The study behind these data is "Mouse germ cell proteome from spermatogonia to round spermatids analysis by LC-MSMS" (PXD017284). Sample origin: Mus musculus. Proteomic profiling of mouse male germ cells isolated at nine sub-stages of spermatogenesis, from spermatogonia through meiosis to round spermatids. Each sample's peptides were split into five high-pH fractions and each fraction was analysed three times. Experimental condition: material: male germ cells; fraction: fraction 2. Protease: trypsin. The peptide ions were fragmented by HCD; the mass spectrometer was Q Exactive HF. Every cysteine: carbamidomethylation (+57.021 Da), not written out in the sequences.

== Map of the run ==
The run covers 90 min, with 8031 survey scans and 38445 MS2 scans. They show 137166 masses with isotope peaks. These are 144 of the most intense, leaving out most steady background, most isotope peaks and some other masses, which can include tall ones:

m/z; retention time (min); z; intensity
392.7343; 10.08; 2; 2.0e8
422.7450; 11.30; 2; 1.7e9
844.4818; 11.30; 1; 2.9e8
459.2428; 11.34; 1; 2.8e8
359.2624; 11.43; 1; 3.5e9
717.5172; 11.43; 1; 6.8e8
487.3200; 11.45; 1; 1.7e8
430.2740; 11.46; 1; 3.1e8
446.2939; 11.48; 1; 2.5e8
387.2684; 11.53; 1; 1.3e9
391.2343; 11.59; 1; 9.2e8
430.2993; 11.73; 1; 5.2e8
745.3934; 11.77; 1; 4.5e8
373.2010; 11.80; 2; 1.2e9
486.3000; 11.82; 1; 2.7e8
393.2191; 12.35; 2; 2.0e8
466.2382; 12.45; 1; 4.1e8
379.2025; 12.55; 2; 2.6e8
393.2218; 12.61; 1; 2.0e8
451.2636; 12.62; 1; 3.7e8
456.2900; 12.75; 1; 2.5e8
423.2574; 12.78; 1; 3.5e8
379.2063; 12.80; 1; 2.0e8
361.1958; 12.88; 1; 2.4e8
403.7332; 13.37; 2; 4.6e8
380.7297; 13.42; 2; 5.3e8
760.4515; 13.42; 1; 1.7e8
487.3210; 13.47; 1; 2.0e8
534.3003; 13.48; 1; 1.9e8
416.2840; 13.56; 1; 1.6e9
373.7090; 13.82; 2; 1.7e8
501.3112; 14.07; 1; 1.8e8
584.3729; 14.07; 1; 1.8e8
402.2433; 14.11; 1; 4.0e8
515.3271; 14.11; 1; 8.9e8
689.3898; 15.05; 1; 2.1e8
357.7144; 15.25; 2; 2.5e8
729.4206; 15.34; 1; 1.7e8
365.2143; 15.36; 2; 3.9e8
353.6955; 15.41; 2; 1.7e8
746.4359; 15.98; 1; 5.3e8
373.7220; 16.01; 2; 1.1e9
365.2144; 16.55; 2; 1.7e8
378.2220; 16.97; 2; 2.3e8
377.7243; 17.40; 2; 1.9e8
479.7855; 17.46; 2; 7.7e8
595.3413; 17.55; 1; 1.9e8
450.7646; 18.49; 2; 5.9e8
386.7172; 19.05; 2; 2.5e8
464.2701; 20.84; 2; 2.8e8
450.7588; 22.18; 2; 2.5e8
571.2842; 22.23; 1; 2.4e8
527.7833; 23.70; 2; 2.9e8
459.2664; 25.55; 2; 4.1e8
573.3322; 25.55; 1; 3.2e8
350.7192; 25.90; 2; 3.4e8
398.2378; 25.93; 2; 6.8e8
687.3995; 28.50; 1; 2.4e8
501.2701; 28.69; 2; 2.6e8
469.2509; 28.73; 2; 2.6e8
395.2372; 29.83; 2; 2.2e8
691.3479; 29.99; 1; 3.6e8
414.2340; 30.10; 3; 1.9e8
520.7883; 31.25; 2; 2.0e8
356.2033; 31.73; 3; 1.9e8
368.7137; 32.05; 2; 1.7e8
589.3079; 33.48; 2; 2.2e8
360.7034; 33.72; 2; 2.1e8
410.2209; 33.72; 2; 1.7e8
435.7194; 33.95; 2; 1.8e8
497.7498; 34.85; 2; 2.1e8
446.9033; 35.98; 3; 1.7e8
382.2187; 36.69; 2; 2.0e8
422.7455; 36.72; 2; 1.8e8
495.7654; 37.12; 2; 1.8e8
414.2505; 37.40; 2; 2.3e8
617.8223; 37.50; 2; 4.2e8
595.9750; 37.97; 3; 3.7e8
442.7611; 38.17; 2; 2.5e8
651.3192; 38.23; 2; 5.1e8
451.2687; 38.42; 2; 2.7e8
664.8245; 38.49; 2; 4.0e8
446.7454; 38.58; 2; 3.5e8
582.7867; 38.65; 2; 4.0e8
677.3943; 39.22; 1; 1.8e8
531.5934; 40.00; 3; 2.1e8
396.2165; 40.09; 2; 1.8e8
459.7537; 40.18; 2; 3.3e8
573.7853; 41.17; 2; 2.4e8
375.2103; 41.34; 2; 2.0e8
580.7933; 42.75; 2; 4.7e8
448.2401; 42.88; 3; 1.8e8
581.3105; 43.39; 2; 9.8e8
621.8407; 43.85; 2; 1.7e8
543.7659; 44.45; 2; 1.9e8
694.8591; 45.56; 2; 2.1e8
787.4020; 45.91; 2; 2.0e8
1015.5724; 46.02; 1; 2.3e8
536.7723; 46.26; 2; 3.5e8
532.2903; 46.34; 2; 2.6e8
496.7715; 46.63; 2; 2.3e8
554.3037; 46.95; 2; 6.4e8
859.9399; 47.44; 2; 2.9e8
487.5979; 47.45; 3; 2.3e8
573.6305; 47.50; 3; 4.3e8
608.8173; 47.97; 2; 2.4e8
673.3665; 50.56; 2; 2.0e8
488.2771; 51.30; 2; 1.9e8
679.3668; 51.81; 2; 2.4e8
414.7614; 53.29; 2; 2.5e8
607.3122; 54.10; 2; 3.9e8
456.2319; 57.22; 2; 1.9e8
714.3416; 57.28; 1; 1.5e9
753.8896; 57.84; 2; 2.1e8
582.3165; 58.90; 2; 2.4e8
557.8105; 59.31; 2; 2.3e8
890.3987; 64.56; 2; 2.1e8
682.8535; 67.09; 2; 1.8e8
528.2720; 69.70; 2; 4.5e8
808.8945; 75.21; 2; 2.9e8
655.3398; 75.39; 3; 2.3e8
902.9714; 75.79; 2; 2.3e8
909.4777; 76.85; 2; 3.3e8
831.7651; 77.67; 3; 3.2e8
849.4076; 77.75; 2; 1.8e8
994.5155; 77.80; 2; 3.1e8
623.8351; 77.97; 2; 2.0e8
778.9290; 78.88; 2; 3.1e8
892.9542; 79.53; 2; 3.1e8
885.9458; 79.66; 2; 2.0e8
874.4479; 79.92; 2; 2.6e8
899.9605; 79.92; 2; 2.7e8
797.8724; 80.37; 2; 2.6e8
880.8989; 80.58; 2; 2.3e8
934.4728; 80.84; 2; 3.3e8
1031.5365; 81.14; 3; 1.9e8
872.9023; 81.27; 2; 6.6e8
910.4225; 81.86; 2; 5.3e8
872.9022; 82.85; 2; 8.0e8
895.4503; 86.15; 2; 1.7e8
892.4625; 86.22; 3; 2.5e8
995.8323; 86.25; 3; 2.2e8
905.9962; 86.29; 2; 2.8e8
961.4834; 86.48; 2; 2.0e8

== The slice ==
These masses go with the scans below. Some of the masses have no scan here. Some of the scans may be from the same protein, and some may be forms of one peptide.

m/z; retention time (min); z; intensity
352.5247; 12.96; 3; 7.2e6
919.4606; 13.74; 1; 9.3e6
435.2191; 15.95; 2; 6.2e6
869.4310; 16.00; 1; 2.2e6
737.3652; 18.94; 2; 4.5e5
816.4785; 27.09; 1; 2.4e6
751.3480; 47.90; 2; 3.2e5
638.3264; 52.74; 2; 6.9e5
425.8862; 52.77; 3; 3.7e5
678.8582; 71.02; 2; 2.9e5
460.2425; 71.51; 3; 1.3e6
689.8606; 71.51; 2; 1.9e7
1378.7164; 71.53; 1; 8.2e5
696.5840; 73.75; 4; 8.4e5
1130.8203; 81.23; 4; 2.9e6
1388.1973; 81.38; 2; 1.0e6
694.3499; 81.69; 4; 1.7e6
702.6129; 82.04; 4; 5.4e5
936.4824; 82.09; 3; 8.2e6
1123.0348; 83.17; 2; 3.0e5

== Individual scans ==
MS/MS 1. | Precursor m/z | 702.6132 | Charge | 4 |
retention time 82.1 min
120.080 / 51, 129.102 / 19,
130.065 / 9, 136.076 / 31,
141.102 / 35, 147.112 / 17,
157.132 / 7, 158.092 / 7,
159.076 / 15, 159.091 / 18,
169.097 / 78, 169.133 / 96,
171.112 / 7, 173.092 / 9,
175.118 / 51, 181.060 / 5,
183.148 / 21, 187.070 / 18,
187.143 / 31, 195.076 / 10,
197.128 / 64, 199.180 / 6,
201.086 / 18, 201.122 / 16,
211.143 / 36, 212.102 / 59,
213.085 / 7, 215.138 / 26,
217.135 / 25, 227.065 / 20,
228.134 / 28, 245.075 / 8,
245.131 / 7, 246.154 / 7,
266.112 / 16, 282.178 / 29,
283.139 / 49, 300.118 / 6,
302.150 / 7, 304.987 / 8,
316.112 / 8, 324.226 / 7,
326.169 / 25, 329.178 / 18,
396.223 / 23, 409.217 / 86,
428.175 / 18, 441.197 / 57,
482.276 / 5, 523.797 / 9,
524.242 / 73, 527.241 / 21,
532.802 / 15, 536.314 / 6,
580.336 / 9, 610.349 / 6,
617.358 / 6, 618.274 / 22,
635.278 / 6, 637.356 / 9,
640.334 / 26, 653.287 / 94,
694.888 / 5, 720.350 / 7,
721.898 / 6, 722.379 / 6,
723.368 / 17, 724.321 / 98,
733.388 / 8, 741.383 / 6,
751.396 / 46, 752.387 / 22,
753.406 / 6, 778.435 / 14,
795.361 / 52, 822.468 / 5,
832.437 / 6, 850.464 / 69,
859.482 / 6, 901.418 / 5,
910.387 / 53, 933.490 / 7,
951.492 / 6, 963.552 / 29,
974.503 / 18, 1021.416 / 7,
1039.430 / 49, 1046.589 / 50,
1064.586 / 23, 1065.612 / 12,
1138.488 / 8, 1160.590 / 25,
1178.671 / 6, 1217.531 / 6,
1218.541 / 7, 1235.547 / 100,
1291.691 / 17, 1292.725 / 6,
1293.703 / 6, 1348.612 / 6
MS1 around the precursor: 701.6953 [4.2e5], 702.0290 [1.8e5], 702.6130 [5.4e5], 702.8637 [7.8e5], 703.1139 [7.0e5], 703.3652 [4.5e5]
Explained peaks:
1235.547  y11
724.321  y6
169.133  internal PV-CO
653.287  y5
409.217  y3
169.097  internal PA
524.242  y4
850.464  b8
197.128  internal PV
212.102  internal NP
441.197  internal PVED
910.387  y8
795.361  y7
175.118  y1
1046.589  b10-H2O
283.139  internal NPA
1039.430  y9
751.396  b7
211.143  b2
141.102  internal PA-CO
187.143  internal LT-CO
136.076  immonium Y
963.552  b9
282.178  internal PAL
228.134  internal QV
215.138  internal LT
326.169  internal IPD
1064.586  b10
396.223  internal INPA
618.274  y11++
183.148  a2
527.241  internal PDSQV
227.065  internal ED-H2O
187.070  internal DA
201.086  internal AE
428.175  internal PDSQ
329.178  internal TIN
159.076  internal DA-CO
173.092  internal AE-CO
245.075  internal ED
1138.488  y10
316.112  internal EDA
733.388  b7-H2O
324.226  b3
246.154  y2
1218.541  y11-H2O 13C
1021.416  y9-H2O
213.085  internal PD
158.092  y1-NH3
300.118  internal PDS
635.278  y5-H2O
1348.612  y12
1217.531  y11-H2O
536.314  b5
822.468  a8
Peptide call: LPIPDSQVLTINPALPVEDAAEDYAR - 0.99
Source protein: 6-phosphogluconolactonase (Pgls, Q9CQ60)

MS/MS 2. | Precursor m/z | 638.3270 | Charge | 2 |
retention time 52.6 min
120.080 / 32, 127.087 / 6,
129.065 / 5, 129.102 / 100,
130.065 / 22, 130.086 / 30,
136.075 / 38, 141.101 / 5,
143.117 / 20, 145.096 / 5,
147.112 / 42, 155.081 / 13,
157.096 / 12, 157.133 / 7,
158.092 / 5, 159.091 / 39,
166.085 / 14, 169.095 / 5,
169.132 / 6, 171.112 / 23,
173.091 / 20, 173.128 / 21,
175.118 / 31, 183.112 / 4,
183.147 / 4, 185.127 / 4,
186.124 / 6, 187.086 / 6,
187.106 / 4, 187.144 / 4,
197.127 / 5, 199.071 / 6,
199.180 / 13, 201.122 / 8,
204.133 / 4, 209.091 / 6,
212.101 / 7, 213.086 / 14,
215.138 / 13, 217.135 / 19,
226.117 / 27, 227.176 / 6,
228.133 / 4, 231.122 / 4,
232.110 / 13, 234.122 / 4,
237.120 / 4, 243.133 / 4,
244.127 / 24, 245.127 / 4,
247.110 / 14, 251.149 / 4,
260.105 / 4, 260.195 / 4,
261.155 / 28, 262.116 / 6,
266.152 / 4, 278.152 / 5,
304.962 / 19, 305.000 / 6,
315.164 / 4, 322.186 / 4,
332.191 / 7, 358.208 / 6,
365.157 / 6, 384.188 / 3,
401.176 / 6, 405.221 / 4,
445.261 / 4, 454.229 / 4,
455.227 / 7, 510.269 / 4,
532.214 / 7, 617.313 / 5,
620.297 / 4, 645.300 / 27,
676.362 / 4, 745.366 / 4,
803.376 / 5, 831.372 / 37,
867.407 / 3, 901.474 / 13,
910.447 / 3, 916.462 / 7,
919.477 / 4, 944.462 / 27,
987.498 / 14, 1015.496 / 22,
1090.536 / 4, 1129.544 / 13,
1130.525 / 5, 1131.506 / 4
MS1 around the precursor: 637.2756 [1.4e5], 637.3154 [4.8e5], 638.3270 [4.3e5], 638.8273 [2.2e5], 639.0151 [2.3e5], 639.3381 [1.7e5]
Explained peaks:
129.102  y1-H2O
147.112  y1
159.091  immonium W
831.372  b6
130.086  y1-NH3
261.155  y2
944.462  b7
645.300  b5
244.127  y2-NH3
1015.496  b8
987.498  a8
1129.544  b9
332.191  y3
916.462  a7
532.214  b4
401.176  b3
315.164  y3-NH3
Peptide call: REDMIWLANK - 0.99
Source protein: tRNA (cytosine(72)-C(5))-methyltransferase NSUN6 (Nsun6, Q7TS68)

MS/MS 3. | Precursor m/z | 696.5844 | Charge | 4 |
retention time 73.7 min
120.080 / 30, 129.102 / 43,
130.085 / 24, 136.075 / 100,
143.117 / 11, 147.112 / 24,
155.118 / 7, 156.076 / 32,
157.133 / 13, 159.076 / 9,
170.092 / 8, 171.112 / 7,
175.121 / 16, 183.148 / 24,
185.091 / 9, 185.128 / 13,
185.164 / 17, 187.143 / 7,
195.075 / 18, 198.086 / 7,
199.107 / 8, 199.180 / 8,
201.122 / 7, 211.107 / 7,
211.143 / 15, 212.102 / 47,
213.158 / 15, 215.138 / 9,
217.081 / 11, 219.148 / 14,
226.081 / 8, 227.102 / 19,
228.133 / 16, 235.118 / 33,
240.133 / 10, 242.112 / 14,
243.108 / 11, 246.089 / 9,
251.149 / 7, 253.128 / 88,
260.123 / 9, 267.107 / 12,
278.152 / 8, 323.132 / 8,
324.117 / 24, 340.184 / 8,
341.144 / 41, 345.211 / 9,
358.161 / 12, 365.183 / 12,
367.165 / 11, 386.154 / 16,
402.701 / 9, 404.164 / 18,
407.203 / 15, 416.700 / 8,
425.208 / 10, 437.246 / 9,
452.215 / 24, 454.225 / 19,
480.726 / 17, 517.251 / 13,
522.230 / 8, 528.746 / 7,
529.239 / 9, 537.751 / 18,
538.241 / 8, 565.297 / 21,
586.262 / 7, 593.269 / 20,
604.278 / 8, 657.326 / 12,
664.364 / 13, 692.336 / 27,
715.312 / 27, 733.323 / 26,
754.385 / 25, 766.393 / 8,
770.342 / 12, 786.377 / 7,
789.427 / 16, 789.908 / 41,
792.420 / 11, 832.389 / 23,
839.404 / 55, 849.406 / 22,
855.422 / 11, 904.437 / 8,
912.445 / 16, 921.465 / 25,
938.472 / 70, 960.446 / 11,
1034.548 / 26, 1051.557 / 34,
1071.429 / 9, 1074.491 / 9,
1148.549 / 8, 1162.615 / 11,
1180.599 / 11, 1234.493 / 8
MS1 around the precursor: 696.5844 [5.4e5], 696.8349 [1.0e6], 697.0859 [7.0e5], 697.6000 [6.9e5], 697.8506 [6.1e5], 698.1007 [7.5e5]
Explained peaks:
129.102  y1-H2O
789.908  y14++
692.336  precursor-NH3++++
715.312  b6-H2O
1034.548  y9
733.323  b6
754.385  y13++
921.465  y8
130.085  y1-NH3
147.112  y1
452.215  y4
832.389  b7
565.297  y5
537.751  b9++
404.164  b3
480.726  b8++
912.445  y16++
386.154  b3-H2O
517.251  b4
664.364  y6
358.161  b6-H2O++
267.107  b2
365.183  y3
960.446  b8
367.165  b6++
855.422  y15++
792.420  y7
529.239  b9-NH3++
1074.491  b9
416.700  b7++
278.152  y2
604.278  b5
904.437  y8-NH3
528.746  b9-H2O++
586.262  b5-H2O
Peptide call: EHHLSEVQNMASEEKLEQVLSSMK - 0.99
Source protein: Isocitrate dehydrogenase [NAD] subunit, mitochondrial (Idh3b, Q91VA7)

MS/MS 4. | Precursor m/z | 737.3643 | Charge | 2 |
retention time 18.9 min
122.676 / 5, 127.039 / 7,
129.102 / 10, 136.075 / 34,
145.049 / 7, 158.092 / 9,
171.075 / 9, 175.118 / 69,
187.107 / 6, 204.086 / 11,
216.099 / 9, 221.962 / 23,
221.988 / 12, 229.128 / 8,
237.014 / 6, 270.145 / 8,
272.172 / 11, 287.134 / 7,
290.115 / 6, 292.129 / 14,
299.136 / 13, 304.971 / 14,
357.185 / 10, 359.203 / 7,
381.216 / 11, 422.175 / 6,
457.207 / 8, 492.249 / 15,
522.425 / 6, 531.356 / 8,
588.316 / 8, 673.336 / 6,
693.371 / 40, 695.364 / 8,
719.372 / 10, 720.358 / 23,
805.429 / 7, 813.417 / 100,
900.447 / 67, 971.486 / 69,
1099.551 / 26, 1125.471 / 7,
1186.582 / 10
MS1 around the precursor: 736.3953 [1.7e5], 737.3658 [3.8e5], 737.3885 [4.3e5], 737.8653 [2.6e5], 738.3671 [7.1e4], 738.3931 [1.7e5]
Explained peaks:
813.417  y8
175.118  y1
971.486  y10
900.447  y9
1099.551  y11
272.172  y2
1186.582  y12
158.092  y1-NH3
216.099  internal SQ
588.316  y6
270.145  b3-H2O
359.203  y3
287.134  internal SQA
187.107  b2
Peptide call: VSTSQASPQSAASPR - 0.99
Source protein: RB1-inducible coiled-coil protein 1 (Rb1cc1, Q9ESK9)

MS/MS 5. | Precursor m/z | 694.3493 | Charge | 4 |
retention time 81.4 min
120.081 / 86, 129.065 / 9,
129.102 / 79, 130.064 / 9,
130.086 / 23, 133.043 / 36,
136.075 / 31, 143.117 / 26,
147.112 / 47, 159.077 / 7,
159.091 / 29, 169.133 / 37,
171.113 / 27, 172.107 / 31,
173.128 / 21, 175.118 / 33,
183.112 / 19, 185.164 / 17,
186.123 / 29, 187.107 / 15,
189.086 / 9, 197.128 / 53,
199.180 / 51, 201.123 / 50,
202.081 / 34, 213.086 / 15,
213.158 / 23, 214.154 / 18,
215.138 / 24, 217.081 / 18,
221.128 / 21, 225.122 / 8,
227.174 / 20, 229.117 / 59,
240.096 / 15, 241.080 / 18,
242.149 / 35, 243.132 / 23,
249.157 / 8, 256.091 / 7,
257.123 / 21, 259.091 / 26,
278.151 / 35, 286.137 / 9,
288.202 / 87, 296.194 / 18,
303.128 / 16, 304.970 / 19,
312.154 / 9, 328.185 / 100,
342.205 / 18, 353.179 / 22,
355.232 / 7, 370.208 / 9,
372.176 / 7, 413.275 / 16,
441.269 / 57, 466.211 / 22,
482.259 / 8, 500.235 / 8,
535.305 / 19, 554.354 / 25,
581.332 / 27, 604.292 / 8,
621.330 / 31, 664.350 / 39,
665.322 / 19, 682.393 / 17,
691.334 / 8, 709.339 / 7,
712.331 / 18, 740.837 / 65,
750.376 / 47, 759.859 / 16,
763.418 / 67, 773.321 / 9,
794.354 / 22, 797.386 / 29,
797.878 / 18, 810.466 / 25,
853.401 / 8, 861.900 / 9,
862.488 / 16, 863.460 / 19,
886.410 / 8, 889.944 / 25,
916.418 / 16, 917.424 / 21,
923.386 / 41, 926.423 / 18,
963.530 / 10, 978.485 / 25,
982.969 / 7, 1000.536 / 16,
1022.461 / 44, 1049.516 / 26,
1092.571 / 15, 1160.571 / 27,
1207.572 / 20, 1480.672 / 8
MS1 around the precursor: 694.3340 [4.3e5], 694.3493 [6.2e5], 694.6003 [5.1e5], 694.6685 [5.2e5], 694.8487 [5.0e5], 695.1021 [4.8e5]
Explained peaks:
328.185  b3
129.102  y1-H2O
740.837  y14++
229.117  b2
441.269  b4
201.123  a2
147.112  y1
1022.461  y9
923.386  y8
278.151  y2
797.386  y15++
810.466  b7
554.354  b5
130.086  y1-NH3
466.211  y4
794.354  y7
917.424  y17-H2O++
257.123  internal AQG
1207.572  y11
665.322  y6
926.423  y17++
712.331  y13++
413.275  a4
861.900  y16++
370.208  internal LQQ
853.401  y16-NH3++
604.292  y11++
1480.672  y14
500.235  internal QIEE
355.232  internal LLQ
982.969  y18++
372.176  internal IEE
Peptide call: IDVLLQQIEELGSEGKVEEAQGMMK - 0.99
Source protein: Luc7-like protein 3 (Luc7l3, Q5SUF2)

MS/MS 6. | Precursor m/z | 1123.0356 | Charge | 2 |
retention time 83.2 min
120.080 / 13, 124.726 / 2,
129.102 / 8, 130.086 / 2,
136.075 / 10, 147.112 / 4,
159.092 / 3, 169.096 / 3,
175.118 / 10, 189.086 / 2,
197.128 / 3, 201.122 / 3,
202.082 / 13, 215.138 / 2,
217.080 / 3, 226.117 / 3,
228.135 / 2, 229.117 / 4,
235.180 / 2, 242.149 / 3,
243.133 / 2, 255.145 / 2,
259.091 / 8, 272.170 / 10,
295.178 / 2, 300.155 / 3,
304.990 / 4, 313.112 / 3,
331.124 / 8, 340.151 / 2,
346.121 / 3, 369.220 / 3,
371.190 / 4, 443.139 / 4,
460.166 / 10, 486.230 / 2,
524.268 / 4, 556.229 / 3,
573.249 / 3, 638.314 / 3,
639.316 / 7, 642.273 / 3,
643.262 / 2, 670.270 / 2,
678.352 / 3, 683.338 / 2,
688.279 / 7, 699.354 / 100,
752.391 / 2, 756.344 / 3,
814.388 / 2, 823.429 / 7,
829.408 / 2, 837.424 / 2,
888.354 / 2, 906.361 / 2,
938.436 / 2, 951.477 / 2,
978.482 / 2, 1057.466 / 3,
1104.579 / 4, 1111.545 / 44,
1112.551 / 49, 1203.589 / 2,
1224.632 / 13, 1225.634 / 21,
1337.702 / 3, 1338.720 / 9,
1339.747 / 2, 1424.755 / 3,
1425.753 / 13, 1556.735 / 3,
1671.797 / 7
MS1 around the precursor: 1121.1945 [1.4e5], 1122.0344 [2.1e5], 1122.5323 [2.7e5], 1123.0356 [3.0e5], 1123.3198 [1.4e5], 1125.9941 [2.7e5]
Explained peaks:
699.354  y6
1112.551  y10 13C
1111.545  y10
1225.634  y11 13C
1224.632  y11
1425.753  y13 13C
202.082  b2
175.118  y1
460.166  b4
272.170  y2
331.124  b3
259.091  internal EE
688.279  b6
443.139  b4-NH3
229.117  internal LD
201.122  internal SI
1424.755  y13
556.229  b5-NH3
346.121  internal SEE
217.080  internal SE
159.092  immonium W
573.249  b5
313.112  b3-H2O
255.145  y2-NH3
814.388  y7
243.133  internal EL
215.138  internal EL-CO
670.270  b6-H2O
189.086  internal SE-CO
Peptide call: NSEELDMSILPSLDPGSWPR isolated at M+2 - 0.99
Source protein: Zinc finger MYM-type protein 5 (Zmym5, Q3U2E2)

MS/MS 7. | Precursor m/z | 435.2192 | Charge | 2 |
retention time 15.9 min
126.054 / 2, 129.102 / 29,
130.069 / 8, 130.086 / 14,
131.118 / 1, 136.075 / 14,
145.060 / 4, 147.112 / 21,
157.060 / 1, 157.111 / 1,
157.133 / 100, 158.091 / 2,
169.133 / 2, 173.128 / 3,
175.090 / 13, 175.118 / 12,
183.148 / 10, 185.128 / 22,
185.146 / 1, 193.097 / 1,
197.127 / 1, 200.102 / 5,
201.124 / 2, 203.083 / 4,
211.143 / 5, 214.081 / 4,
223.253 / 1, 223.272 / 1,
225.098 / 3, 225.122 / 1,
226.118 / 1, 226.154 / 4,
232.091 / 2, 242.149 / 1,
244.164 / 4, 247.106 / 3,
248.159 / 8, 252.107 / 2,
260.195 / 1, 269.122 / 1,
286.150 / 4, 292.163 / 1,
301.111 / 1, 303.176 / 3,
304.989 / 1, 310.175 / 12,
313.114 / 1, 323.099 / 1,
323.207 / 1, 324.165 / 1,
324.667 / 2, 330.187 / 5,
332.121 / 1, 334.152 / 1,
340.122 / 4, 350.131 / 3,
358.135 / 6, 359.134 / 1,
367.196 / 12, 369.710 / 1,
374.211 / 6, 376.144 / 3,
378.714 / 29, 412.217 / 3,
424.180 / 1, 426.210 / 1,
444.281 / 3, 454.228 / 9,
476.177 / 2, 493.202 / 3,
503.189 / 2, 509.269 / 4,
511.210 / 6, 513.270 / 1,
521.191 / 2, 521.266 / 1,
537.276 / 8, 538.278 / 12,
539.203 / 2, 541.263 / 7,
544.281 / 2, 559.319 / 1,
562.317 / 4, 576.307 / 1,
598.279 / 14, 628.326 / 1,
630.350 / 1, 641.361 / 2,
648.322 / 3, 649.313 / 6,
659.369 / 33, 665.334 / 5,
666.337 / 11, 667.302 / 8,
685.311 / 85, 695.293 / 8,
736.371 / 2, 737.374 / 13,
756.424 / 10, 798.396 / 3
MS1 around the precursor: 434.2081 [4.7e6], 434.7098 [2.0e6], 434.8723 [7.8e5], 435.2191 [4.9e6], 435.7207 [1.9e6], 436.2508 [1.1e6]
Explained peaks:
157.133  a2
685.311  y7
129.102  y1-H2O
185.128  b2
147.112  y1
598.279  y6
136.075  immonium Y
130.086  y1-NH3
310.175  y2
367.196  y3
454.228  y4
667.302  y7-H2O
541.263  y5
214.081  internal SGS-H2O
145.060  internal SG
244.164  a3
798.396  y8
173.128  internal LS-CO
201.124  internal LS
232.091  internal SGS
334.152  y7-H2O++
292.163  y2-H2O
Peptide call: ALSGSSGYK - 0.99
Source protein: General transcription factor IIE subunit 2 (Gtf2e2, Q9D902)

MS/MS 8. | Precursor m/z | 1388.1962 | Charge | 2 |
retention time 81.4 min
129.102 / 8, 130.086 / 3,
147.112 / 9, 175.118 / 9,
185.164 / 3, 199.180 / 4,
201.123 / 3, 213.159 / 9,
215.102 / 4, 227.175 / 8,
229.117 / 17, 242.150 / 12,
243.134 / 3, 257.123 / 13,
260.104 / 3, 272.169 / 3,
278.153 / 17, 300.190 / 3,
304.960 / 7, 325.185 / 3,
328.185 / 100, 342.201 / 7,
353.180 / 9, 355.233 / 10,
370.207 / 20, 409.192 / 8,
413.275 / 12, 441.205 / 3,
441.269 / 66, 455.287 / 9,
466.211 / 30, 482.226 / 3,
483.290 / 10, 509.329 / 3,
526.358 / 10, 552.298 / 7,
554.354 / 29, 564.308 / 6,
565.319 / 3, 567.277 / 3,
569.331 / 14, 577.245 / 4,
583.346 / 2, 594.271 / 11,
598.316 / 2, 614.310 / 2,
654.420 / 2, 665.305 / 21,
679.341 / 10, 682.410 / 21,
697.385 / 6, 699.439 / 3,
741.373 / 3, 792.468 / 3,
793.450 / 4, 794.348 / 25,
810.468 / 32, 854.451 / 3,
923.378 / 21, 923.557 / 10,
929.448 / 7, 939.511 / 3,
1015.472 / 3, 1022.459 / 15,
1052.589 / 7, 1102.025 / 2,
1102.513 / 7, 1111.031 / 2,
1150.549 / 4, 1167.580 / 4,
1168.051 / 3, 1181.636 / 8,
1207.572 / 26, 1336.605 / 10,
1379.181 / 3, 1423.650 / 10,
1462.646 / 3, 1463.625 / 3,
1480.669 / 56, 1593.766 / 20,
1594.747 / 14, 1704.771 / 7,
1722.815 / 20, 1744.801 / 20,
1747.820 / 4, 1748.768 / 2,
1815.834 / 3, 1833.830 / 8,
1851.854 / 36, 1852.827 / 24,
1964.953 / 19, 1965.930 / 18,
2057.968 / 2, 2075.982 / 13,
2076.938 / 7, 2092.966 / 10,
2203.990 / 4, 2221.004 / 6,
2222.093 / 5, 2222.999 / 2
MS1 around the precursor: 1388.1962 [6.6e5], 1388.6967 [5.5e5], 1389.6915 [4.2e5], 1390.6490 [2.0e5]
Explained peaks:
328.185  b3
441.269  b4
1480.669  y14
1851.854  y17
810.468  b7
466.211  y4
554.354  b5
1207.572  y11
794.348  y7
923.378  y8
665.305  y6
682.410  b6
370.207  internal LQQ
1593.766  y15
1722.815  y16
1964.953  y18
229.117  b2
278.153  y2
1022.459  y9
2075.982  y19-NH3
257.123  internal QQ
413.275  a4
242.150  internal LQ
594.271  y5
483.290  internal LLQQ
2092.966  y19
923.557  b8
1336.605  y12
526.358  a5
1423.650  y13
355.233  internal LLQ
213.159  internal VL
147.112  y1
1181.636  b10
227.175  internal LL
409.192  y3
1833.830  y17-H2O
129.102  y1-H2O
1052.589  b9
1704.771  y16-H2O
1102.513  y20-NH3++
2221.004  y20
2203.990  y20-NH3
215.102  internal DV
577.245  y5-NH3
1150.549  y10
793.450  b7-NH3
1167.580  y21++
199.180  internal LL-CO
1463.625  y14-NH3
1379.181  precursor-NH3++
300.190  a3
185.164  internal VL-CO
201.123  a2
1462.646  y14-H2O
130.086  y1-NH3
792.468  b7-H2O
243.134  internal IE
1102.025  y20-H2O++
654.420  a6
1111.031  y20++
Peptide call: IDVLLQQIEELGSEGKVEEAQGMMK isolated at M+1 - 0.99
Source protein: Luc7-like protein 3 (Luc7l3, Q5SUF2)

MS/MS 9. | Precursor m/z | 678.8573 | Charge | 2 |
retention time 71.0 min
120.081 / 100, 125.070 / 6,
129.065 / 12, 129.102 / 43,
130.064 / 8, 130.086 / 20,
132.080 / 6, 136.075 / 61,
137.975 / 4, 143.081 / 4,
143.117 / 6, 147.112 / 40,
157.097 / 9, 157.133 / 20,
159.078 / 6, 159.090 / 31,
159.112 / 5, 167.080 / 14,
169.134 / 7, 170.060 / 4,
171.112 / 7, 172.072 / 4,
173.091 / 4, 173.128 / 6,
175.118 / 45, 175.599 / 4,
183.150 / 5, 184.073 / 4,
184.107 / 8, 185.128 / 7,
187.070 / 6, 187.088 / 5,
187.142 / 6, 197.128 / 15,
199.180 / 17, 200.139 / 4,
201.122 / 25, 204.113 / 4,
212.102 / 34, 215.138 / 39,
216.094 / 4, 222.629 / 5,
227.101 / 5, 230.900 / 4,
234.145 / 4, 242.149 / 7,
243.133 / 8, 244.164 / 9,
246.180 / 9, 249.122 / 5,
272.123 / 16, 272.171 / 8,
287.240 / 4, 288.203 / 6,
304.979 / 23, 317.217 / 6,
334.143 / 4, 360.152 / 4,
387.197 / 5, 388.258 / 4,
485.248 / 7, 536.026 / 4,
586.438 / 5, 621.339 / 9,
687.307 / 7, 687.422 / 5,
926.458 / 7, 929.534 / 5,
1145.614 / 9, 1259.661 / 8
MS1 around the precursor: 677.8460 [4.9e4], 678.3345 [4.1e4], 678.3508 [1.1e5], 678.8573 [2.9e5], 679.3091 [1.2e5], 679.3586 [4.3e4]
Explained peaks:
129.102  y1-H2O
147.112  y1
212.102  b2
159.090  immonium W
130.086  y1-NH3
246.180  y2
1145.614  y10
184.107  a2
1259.661  y11
242.149  internal AAV
317.217  y3
687.422  y6
929.534  y8
388.258  y4
Peptide call: PNSEEIWLAAVK - 0.99
Source protein: Pre-mRNA-processing factor 6 (Prpf6, Q91YR7)

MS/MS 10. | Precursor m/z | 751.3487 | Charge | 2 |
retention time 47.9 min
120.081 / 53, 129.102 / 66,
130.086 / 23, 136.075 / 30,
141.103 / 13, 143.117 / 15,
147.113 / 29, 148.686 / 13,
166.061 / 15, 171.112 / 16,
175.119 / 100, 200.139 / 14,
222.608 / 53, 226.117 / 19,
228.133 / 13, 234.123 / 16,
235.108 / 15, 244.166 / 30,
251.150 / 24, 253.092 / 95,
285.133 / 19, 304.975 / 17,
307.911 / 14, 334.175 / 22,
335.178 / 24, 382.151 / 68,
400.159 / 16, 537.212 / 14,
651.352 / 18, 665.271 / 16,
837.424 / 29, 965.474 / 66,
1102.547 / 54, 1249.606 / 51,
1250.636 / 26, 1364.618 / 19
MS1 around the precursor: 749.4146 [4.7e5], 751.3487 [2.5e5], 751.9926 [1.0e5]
Explained peaks:
175.119  y1
253.092  b2
382.151  b3-H2O
965.474  y7
1102.547  y8
120.081  immonium F
1249.606  y9
136.075  immonium Y
837.424  y6
285.133  internal FH
1364.618  y10
651.352  y5
400.159  b3
665.271  b5
537.212  b4
Peptide call: HDFHQWAIYER - 0.99
Source protein: Fanconi anemia group A protein homolog (Fanca, Q9JL70)

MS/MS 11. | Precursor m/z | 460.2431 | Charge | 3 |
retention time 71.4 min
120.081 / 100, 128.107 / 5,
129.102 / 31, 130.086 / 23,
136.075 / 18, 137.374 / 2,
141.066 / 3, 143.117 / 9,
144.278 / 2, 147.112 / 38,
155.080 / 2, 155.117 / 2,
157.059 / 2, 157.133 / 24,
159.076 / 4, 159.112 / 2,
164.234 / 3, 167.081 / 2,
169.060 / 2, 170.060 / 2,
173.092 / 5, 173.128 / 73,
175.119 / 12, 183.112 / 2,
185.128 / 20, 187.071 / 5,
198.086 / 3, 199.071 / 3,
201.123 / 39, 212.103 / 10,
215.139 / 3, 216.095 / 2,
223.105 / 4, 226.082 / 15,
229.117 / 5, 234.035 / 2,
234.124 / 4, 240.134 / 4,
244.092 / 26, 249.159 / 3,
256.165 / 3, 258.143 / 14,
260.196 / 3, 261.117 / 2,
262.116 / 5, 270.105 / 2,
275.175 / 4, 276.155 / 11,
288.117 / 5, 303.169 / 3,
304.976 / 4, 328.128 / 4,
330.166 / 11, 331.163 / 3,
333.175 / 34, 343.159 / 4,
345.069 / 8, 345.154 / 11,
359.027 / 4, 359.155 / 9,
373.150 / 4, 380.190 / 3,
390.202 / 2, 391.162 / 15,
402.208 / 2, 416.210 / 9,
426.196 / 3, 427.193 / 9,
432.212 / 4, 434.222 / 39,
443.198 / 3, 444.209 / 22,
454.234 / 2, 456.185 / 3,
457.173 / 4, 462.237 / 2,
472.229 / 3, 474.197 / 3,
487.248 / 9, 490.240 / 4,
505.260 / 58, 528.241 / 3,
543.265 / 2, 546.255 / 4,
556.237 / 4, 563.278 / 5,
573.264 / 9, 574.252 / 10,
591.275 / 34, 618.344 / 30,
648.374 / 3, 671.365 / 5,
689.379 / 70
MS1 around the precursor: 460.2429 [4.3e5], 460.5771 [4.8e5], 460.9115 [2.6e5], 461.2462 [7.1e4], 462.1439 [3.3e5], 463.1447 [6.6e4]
Explained peaks:
120.081  immonium F
173.128  a2
689.379  y7
505.260  y5
434.222  y4
201.123  b2
147.112  y1
333.175  y3
591.275  b5
129.102  y1-H2O
618.344  y6
244.092  internal EN
157.133  internal AL-CO
130.086  y1-NH3
444.209  b4
185.128  internal AL
226.082  internal EN-H2O
391.162  internal ENF
258.143  y2-H2O
330.166  b3
276.155  y2
574.252  b5-NH3
573.264  b5-H2O
359.155  internal ATGE
487.248  y5-H2O
416.210  y4-H2O
671.365  y7-H2O
563.278  a5
288.117  internal TGE
229.117  internal VE
262.116  internal NF
173.092  internal AT
187.071  internal GE
159.076  internal TG
234.124  internal NF-CO
343.159  internal VEN
373.150  internal ENF-H2O
141.066  internal TG-H2O
256.165  internal ALA
426.196  b4-H2O
216.095  internal EN-CO
155.080  internal AT-H2O
183.112  b2-H2O
169.060  internal GE-H2O
Peptide call: TVENFVALATGEK - 0.99
Source protein: Peptidyl-prolyl cis-trans isomerase C (Ppic, P30412)

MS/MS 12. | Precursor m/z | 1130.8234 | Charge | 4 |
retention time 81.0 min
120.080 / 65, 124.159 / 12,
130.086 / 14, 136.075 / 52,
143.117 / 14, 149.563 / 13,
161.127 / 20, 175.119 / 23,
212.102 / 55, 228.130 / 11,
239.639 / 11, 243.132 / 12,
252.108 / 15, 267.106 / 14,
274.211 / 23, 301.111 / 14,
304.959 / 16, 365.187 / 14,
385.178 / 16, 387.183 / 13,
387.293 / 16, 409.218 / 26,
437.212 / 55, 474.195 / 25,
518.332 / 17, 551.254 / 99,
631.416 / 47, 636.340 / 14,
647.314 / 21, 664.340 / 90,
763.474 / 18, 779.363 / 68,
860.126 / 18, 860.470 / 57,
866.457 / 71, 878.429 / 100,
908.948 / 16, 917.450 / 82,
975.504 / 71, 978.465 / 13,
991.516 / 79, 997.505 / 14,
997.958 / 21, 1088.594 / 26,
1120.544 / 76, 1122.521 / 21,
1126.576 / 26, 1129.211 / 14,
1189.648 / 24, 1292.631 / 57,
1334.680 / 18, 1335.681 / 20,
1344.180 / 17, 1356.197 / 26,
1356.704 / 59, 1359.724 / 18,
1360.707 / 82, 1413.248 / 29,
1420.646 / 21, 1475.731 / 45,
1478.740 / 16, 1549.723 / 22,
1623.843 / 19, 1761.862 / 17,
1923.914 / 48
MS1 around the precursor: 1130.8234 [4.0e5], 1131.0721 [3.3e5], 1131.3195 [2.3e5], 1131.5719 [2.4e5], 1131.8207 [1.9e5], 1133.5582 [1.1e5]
Explained peaks:
878.429  y7
664.340  y5
991.516  y8
779.363  y6
120.080  immonium F
1356.704  y24++
1413.248  y25++
175.119  y1
647.314  y5-NH3
1359.724  y11-NH3
228.130  b2
Peptide call: NLLEM[Oxidation]TFECQNLGKLTTVQIGHDNSGLLAKWLVDCVMVR isolated at M+1 - 0.55; or other - 0.45
Source protein: DENN domain-containing protein 5B (Dennd5b, A2RSQ0), if the peptide is right

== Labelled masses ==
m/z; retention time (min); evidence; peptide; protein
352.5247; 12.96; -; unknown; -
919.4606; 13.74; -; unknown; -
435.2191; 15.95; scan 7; ALSGSSGYK; Gtf2e2
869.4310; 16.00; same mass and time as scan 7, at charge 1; ALSGSSGYK; Gtf2e2
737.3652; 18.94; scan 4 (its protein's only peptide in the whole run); VSTSQASPQSAASPR; Rb1cc1 (rests on one peptide)
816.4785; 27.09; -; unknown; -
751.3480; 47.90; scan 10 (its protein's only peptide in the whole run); HDFHQWAIYER; Fanca (rests on one peptide)
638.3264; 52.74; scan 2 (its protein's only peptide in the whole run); REDMIWLANK; Nsun6 (rests on one peptide)
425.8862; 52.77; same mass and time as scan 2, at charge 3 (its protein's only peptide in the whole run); REDMIWLANK; Nsun6 (rests on one peptide)
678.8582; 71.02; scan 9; PNSEEIWLAAVK; Prpf6
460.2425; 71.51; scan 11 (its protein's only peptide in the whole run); TVENFVALATGEK; Ppic (rests on one peptide)
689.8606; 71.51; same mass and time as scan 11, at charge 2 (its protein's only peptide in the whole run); TVENFVALATGEK; Ppic (rests on one peptide)
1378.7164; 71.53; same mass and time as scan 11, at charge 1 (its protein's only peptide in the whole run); TVENFVALATGEK; Ppic (rests on one peptide)
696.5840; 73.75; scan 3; EHHLSEVQNMASEEKLEQVLSSMK; Idh3b
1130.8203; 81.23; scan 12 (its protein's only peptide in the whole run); NLLEM[Oxidation]TFECQNLGKLTTVQIGHDNSGLLAKWLVDCVMVR isolated at M+1 (uncertain); Dennd5b, if the peptide is right (rests on one peptide)
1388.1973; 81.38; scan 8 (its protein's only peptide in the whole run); IDVLLQQIEELGSEGKVEEAQGMMK isolated at M+1; Luc7l3 (rests on one peptide)
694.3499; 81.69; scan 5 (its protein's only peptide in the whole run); IDVLLQQIEELGSEGKVEEAQGMMK; Luc7l3 (rests on one peptide)
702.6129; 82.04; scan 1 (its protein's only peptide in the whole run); LPIPDSQVLTINPALPVEDAAEDYAR; Pgls (rests on one peptide)
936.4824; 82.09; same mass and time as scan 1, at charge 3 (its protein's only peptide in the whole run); LPIPDSQVLTINPALPVEDAAEDYAR; Pgls (rests on one peptide)
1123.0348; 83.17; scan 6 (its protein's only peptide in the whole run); NSEELDMSILPSLDPGSWPR isolated at M+2; Zmym5 (rests on one peptide)